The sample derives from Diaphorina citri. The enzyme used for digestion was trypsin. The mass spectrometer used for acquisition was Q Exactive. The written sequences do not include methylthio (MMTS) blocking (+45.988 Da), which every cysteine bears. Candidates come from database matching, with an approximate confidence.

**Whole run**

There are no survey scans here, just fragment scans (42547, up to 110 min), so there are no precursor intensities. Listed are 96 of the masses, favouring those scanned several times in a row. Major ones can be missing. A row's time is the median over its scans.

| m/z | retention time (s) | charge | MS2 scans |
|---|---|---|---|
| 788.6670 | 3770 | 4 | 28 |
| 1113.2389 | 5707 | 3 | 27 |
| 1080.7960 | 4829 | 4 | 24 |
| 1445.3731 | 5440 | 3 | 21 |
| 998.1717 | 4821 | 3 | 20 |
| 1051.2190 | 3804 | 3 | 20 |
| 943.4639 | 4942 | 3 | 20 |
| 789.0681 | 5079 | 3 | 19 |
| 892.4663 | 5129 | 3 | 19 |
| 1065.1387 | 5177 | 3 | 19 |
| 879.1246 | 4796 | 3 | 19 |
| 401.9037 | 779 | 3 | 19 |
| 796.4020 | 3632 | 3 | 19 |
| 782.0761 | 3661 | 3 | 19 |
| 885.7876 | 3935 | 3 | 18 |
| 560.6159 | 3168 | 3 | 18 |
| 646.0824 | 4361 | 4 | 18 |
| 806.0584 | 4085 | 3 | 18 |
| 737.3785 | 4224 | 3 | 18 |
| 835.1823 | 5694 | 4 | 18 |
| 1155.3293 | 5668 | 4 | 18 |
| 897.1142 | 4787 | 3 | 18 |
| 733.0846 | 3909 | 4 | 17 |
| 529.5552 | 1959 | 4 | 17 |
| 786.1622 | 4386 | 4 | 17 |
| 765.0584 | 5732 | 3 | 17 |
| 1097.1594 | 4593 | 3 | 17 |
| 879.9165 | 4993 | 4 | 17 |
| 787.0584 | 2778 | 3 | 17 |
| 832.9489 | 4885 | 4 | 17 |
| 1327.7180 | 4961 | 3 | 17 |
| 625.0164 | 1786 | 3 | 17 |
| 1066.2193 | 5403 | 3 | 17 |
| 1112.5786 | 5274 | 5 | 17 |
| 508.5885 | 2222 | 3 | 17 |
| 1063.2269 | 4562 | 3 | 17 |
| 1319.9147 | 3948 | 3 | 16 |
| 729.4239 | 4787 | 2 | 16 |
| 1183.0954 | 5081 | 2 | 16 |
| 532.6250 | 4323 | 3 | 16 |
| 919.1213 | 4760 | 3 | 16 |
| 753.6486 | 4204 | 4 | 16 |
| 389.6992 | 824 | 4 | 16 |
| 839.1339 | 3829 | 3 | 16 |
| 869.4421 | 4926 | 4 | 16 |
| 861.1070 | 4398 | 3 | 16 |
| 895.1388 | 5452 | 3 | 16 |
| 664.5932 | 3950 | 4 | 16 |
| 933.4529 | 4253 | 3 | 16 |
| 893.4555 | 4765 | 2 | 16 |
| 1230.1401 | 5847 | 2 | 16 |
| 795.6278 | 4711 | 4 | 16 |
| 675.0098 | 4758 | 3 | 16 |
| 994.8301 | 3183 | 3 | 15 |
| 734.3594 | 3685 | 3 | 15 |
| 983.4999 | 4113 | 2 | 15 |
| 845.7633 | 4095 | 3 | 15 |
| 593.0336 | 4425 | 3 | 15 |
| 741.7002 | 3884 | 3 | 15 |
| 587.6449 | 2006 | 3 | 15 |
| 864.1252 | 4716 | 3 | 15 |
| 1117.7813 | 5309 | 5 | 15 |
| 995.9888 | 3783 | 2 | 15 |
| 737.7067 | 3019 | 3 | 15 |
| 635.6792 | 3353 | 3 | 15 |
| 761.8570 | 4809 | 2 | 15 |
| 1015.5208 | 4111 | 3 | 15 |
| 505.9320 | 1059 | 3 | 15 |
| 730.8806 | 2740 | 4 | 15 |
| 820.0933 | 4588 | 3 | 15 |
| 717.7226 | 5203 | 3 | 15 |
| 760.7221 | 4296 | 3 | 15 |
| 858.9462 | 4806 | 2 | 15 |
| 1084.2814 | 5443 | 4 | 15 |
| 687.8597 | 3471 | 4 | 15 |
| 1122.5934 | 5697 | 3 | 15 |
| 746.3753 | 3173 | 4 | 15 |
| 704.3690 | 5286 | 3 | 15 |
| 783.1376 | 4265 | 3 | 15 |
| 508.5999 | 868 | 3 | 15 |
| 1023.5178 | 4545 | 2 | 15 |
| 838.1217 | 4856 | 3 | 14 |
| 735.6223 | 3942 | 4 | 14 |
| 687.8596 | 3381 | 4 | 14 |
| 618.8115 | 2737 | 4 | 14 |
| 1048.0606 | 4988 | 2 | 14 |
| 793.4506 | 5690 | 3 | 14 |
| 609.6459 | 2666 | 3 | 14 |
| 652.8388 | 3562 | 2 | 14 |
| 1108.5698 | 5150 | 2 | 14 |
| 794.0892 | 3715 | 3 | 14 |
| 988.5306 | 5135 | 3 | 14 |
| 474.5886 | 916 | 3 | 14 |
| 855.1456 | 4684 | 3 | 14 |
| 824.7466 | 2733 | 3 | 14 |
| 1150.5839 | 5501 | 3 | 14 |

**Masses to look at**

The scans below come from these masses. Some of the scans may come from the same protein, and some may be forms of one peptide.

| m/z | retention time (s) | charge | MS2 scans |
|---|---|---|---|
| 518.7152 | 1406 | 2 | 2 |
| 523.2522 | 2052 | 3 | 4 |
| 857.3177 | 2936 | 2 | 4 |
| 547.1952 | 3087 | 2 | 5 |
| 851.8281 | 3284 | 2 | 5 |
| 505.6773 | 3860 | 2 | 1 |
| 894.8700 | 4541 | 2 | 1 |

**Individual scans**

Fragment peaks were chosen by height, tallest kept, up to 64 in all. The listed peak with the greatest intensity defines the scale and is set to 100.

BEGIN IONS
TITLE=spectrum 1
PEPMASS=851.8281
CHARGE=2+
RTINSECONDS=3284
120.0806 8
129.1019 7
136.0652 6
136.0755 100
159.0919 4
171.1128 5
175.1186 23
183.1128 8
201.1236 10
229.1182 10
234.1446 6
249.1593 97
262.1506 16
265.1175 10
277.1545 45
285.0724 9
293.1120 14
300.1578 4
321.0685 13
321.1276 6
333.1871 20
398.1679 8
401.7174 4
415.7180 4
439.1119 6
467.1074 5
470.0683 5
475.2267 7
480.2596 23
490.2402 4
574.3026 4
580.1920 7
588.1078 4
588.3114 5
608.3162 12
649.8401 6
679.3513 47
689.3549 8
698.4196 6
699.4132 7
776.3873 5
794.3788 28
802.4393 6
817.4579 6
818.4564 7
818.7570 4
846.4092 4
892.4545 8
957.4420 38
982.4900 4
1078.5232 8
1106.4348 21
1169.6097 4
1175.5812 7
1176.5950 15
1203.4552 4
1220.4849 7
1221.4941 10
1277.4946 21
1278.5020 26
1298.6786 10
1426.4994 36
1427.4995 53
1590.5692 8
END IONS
Matches:
1. IYCGNCYDAQFASR (confident, 99%)
Labelled peaks:
120.0806 → imm(F)
136.0755 → imm(Y)
175.1186 → y1
249.1593 → a2
262.1506 → y2
277.1545 → b2
321.0685 → int. CGN
333.1871 → y3
470.0683 → int. CGNC
480.2596 → y4
580.1920 → b5-17
608.3162 → y5
679.3513 → y6
794.3788 → y7
957.4420 → y8
1106.4348 → y9
1203.4552 → y10-17
1220.4849 → y10
1221.4941 → y10+i
1277.4946 → y11
1278.5020 → y11+i
1426.4994 → y12
1427.4995 → y12+i

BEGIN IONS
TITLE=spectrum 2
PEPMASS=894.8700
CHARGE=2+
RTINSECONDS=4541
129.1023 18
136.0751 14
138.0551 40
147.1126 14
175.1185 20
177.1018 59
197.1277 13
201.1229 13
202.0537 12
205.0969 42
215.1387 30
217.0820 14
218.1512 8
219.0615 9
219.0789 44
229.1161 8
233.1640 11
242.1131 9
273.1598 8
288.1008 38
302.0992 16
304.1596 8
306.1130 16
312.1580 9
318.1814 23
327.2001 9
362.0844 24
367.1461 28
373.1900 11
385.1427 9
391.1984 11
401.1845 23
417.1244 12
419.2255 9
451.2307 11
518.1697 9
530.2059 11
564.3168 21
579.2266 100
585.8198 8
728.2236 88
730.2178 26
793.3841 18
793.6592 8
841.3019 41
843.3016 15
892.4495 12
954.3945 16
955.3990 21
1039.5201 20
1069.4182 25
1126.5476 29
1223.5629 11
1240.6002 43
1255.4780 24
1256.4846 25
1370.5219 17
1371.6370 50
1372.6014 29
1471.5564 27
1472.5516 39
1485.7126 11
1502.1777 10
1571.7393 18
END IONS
Matches:
1. GFITDGEDIICPDCAK (confident, 99%)
Labelled peaks:
129.1023 → y1-18
147.1126 → y1
177.1018 → a2
201.1229 → y2-17
205.0969 → b2
218.1512 → y2
302.0992 → int. DGE
318.1814 → b3
362.0844 → int. CPD
367.1461 → y3
417.1244 → int. DGED
419.2255 → b4
579.2266 → y5
728.2236 → y6
841.3019 → y7
954.3945 → y8
1069.4182 → y9
1255.4780 → y11
1256.4846 → y11+i
1370.5219 → y12
1471.5564 → y13
1472.5516 → y13+i

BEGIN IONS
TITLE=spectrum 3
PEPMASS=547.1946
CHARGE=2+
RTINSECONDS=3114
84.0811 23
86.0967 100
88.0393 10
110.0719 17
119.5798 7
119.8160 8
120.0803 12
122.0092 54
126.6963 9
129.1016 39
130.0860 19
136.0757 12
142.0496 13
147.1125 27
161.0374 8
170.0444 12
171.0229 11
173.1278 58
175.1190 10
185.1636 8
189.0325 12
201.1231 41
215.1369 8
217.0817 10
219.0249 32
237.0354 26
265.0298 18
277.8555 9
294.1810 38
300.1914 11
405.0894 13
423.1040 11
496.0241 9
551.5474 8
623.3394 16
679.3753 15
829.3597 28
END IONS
Matches:
1. CDGCSEIFK (confident, 99%)
Labelled peaks:
84.0811 → imm(K-17)
86.0967 → imm(L/I)
88.0393 → imm(D)
120.0803 → imm(F)
122.0092 → a1
129.1016 → y1-18
130.0860 → y1-17
147.1125 → y1
217.0817 → int. SE
237.0354 → a2
265.0298 → b2
294.1810 → y2
623.3394 → y5
829.3597 → y7

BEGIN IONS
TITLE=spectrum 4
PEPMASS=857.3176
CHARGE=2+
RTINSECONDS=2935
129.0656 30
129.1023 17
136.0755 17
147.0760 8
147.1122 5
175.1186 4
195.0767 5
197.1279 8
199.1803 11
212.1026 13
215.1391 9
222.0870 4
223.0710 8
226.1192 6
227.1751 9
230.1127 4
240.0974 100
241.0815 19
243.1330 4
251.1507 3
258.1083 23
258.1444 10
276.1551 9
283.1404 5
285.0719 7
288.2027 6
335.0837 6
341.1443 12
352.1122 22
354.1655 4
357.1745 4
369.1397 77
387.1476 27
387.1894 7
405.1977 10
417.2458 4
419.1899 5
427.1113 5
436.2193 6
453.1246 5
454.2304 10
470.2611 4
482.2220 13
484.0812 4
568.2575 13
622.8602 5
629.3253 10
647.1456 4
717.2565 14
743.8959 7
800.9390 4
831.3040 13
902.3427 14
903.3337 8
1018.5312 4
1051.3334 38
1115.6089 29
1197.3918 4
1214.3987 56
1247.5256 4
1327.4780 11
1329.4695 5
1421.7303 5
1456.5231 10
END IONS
Matches:
1. EQEIYCANCYEEK (confident, 99%)
Labelled peaks:
129.1023 → y1-18
136.0755 → imm(Y)
147.1122 → y1
215.1391 → int. EI-28
230.1127 → a2
240.0974 → b2-18
241.0815 → b2-17
243.1330 → int. EI
258.1083 → b2
258.1444 → y2-18
276.1551 → y2
335.0837 → int. CAN
369.1397 → b3-18
387.1476 → b3
387.1894 → y3-18
405.1977 → y3
427.1113 → int. NCY
482.2220 → b4-18
484.0812 → int. CANC
568.2575 → y4
717.2565 → y5
831.3040 → y6
902.3427 → y7
1051.3334 → y8
1214.3987 → y9
1327.4780 → y10
1456.5231 → y11
Likely interfering peptide: ILAGDKPYILPDELR, 2+, precursor 856.98. Ions: y1 175.1186, b2 227.1751, y2 288.2027, y3 417.2458, b5 470.2611, y5 629.3253, y9 1115.6089

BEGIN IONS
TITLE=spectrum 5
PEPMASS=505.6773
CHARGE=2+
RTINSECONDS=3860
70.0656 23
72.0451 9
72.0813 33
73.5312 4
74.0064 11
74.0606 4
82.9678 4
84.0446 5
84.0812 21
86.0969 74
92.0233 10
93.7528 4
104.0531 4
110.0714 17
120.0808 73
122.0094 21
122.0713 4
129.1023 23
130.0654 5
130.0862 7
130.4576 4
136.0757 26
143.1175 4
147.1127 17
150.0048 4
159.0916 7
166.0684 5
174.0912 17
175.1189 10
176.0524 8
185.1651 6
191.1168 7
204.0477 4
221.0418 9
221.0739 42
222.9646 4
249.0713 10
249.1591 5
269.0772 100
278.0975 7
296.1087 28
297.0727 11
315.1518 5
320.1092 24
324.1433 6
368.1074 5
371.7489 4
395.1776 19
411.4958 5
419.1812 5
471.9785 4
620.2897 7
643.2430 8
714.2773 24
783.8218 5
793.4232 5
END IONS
Matches:
1. CFACVVCK (confident, 99%)
Labelled peaks:
72.0813 → imm(V)
84.0812 → imm(K-17)
120.0808 → imm(F)
122.0094 → a1
129.1023 → y1-18
130.0862 → y1-17
147.1127 → y1
221.0418 → int. AC
249.0713 → int. CV
269.0772 → a2
278.0975 → y2-18
296.1087 → y2
297.0727 → b2
320.1092 → int. ACV
368.1074 → b3
395.1776 → y3
643.2430 → y5
714.2773 → y6

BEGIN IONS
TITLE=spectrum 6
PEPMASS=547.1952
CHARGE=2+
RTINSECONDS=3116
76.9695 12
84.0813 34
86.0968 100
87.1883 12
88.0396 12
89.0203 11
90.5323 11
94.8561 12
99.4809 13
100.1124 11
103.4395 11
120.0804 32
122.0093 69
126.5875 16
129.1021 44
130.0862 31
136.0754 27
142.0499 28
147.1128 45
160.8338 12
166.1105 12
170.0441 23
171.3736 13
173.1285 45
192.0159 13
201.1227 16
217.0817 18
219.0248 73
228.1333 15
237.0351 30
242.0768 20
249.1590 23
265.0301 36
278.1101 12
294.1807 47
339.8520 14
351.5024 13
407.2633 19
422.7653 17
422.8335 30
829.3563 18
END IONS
The same precursor as scan 3 and at about the same time. Shared peaks include scan 3's b2, y1, y2 and y7.
Matches:
1. CDGCSEIFK (confident, 99%)
Labelled peaks:
84.0813 → imm(K-17)
86.0968 → imm(L/I)
88.0396 → imm(D)
120.0804 → imm(F)
122.0093 → a1
129.1021 → y1-18
130.0862 → y1-17
147.1128 → y1
217.0817 → int. SE
237.0351 → a2
265.0301 → b2
294.1807 → y2
407.2633 → y3
829.3563 → y7

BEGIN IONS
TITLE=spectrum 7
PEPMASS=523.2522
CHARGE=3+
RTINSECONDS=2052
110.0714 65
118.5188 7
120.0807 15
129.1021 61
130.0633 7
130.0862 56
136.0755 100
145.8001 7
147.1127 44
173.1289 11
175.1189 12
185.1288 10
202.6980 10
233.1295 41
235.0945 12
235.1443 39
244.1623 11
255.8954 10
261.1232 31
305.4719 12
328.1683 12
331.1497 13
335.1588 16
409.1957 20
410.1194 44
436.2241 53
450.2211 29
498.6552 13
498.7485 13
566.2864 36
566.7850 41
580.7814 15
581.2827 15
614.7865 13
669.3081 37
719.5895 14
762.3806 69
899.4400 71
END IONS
Matches:
1. YVLRDDHPYCIK (fairly confident, 90%)
Labelled peaks:
110.0714 → imm(H)
129.1021 → y1-18
130.0862 → y1-17
136.0755 → imm(Y)
147.1127 → y1
233.1295 → int. PY-28
235.1443 → a2
261.1232 → int. PY
335.1588 → y5(2+)
409.1957 → y3
410.1194 → int. PYC
450.2211 → b7(2+)
498.7485 → b8(2+)
669.3081 → y5
762.3806 → b6
899.4400 → b7

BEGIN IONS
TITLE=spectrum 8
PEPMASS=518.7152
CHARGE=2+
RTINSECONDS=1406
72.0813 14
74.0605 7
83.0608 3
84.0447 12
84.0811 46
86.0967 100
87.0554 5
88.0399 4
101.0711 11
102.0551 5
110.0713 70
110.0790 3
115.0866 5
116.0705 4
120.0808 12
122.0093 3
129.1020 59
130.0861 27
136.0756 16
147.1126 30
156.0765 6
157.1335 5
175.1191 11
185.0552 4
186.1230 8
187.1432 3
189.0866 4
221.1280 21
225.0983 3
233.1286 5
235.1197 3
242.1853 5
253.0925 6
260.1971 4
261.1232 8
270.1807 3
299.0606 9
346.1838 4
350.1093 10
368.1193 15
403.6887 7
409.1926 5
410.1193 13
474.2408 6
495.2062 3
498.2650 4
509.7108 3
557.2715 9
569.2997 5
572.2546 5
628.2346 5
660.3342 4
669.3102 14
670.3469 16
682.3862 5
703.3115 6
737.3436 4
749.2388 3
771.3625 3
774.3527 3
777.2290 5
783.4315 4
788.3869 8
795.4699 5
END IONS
Compared with scan 7, the neutral mass is about 531.32 Da lighter. Shared peaks include scan 7's y1, y3 and y5. Shifted by that mass: scan 7's b7 to 368.1193 (b3 here).
Matches:
1. DDHPYCIK (confident, 99%)
Labelled peaks:
84.0811 → imm(K-17)
86.0967 → imm(L/I)
88.0399 → a1
110.0713 → imm(H)
129.1020 → y1-18
130.0861 → y1-17
136.0756 → imm(Y)
147.1126 → y1
225.0983 → int. DH-28
233.1286 → int. PY-28
235.1197 → int. HP
242.1853 → y2-18
253.0925 → int. DH
260.1971 → y2
261.1232 → int. PY
350.1093 → b3-18
368.1193 → b3
403.6887 → y6(2+)
409.1926 → y3
410.1193 → int. PYC
509.7108 → prec-18(2+)
572.2546 → y4
628.2346 → b5
669.3102 → y5
749.2388 → a6
777.2290 → b6

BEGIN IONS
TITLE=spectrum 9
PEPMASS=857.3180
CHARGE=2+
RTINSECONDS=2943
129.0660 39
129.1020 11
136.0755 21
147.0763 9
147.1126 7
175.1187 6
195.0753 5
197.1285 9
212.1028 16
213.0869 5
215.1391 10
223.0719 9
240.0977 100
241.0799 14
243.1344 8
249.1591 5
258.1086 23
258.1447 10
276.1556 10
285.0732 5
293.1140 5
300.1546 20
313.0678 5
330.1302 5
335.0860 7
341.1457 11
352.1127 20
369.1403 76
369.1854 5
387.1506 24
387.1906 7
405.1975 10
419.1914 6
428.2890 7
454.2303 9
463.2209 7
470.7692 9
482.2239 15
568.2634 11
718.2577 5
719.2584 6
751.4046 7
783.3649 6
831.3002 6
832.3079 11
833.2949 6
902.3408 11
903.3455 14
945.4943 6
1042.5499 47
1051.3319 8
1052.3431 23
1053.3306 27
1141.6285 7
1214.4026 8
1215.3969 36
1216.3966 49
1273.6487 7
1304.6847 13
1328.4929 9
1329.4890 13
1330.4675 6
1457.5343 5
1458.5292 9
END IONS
Same precursor as scan 4 and at about the same time. Recurring here: scan 4's y1, y2, y3, y4, y6, y7, y8 and y9.
Matches:
1. EQEIYCANCYEEK (confident, 99%)
Labelled peaks:
129.1020 → y1-18
136.0755 → imm(Y)
147.1126 → y1
240.0977 → b2-18
241.0799 → b2-17
258.1086 → b2
258.1447 → y2-18
276.1556 → y2
335.0860 → int. CAN
369.1403 → b3-18
387.1506 → b3
387.1906 → y3-18
405.1975 → y3
482.2239 → b4-18
568.2634 → y4
831.3002 → y6
902.3408 → y7
1051.3319 → y8
1214.4026 → y9

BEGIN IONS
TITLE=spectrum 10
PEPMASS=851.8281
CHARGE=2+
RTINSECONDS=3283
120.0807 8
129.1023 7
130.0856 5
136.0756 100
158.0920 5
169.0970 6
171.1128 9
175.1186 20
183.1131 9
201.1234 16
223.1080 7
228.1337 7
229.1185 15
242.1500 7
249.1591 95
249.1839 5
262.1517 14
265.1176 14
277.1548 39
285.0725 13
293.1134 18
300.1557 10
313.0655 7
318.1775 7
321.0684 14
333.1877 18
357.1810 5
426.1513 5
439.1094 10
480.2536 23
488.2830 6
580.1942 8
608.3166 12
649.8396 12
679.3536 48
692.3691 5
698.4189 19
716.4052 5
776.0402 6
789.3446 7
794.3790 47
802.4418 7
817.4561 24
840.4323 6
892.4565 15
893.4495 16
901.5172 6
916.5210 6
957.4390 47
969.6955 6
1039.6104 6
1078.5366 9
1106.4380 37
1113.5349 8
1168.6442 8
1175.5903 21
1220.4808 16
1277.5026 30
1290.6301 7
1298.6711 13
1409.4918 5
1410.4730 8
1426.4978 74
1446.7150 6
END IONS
Same precursor as scan 1 and at about the same time. The peaks in common include that scan's y5, y6, y7, y8, y9, y10, y11 and y12.
Matches:
1. IYCGNCYDAQFASR (confident, 99%)
Labelled peaks:
120.0807 → imm(F)
136.0756 → imm(Y)
158.0920 → y1-17
175.1186 → y1
249.1591 → a2
262.1517 → y2
277.1548 → b2
285.0725 → int. YC-28
313.0655 → int. YC
321.0684 → int. CGN
333.1877 → y3
426.1513 → b3
480.2536 → y4
580.1942 → b5-17
608.3166 → y5
679.3536 → y6
794.3790 → y7
957.4390 → y8
1106.4380 → y9
1220.4808 → y10
1277.5026 → y11
1426.4978 → y12

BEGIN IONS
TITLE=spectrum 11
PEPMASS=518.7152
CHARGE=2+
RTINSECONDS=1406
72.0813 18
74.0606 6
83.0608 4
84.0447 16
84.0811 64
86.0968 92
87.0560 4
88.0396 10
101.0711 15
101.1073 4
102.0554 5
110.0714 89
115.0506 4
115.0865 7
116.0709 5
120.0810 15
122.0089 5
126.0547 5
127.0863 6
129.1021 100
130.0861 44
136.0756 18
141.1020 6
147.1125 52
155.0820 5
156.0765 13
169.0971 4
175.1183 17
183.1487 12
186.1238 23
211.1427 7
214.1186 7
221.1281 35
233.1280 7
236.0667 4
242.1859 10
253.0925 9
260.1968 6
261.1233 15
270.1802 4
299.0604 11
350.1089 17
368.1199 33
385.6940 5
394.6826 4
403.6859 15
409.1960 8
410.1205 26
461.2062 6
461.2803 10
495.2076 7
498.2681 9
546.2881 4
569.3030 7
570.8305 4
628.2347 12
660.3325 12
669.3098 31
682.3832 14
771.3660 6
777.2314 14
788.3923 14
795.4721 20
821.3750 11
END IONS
The same precursor as scan 8 and at about the same time. The peaks in common include that scan's b3, b5, b6, y1, y2, y3, y5 and y6(2+).
Matches:
1. DDHPYCIK (confident, 99%)
Labelled peaks:
84.0811 → imm(K-17)
86.0968 → imm(L/I)
88.0396 → a1
101.1073 → imm(K)
110.0714 → imm(H)
129.1021 → y1-18
130.0861 → y1-17
136.0756 → imm(Y)
147.1125 → y1
233.1280 → int. PY-28
242.1859 → y2-18
253.0925 → int. DH
260.1968 → y2
261.1233 → int. PY
350.1089 → b3-18
368.1199 → b3
403.6859 → y6(2+)
409.1960 → y3
410.1205 → int. PYC
461.2062 → y7(2+)
628.2347 → b5
669.3098 → y5
777.2314 → b6

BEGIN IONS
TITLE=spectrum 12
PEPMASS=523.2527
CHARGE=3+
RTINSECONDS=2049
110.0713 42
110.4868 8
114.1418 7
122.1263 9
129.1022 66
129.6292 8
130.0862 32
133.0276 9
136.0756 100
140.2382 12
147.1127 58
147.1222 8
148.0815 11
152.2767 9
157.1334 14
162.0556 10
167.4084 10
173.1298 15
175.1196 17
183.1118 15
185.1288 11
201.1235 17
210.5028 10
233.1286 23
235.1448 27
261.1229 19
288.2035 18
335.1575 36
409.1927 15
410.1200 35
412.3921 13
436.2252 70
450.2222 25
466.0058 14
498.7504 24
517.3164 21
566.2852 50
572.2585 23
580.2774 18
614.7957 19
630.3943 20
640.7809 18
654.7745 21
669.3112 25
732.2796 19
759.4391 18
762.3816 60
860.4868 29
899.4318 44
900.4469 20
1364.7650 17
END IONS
Same precursor as scan 7 and at about the same time. Shared peaks include that scan's b6, b7, b7(2+), b8(2+), y1, y3, y5 and y5(2+).
Matches:
1. YVLRDDHPYCIK (confident, 99%)
Labelled peaks:
110.0713 → imm(H)
129.1022 → y1-18
130.0862 → y1-17
136.0756 → imm(Y)
147.1127 → y1
233.1286 → int. PY-28
235.1448 → a2
261.1229 → int. PY
335.1575 → y5(2+)
409.1927 → y3
410.1200 → int. PYC
450.2222 → b7(2+)
498.7504 → b8(2+)
572.2585 → y4
580.2774 → b9(2+)
654.7745 → b10(2+)
669.3112 → y5
762.3816 → b6
899.4318 → b7

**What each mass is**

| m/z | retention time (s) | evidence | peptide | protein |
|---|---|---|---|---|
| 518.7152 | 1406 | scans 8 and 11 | DDHPYCIK | Four and a half LIM domains protein 2 isoform X1 (A0A1S3DUC8) |
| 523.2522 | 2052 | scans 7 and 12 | YVLRDDHPYCIK | Four and a half LIM domains protein 2 isoform X1 (A0A1S3DUC8) |
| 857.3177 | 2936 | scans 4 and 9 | EQEIYCANCYEEK | Four and a half LIM domains protein 2 isoform X1 (A0A1S3DUC8) |
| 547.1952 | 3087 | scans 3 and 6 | CDGCSEIFK | Four and a half LIM domains protein 2 isoform X1 (A0A1S3DUC8) |
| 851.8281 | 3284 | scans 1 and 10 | IYCGNCYDAQFASR | Four and a half LIM domains protein 2 isoform X1 (A0A1S3DUC8) |
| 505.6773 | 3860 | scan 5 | CFACVVCK | Four and a half LIM domains protein 2 isoform X1 (A0A1S3DUC8) |
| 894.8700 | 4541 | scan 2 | GFITDGEDIICPDCAK | Four and a half LIM domains protein 2 isoform X1 (A0A1S3DUC8) |

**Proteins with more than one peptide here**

- Scans 1, 2, 3, 4, 5, 6, 7, 8, 9, 10, 11 and 12: 7 peptides of Four and a half LIM domains protein 2 isoform X1 (LOC103523348, A0A1S3DUC8). These scans cover residues 84-95, 152-174, 191-198, 210-222 and 327-342 of its 346 residues.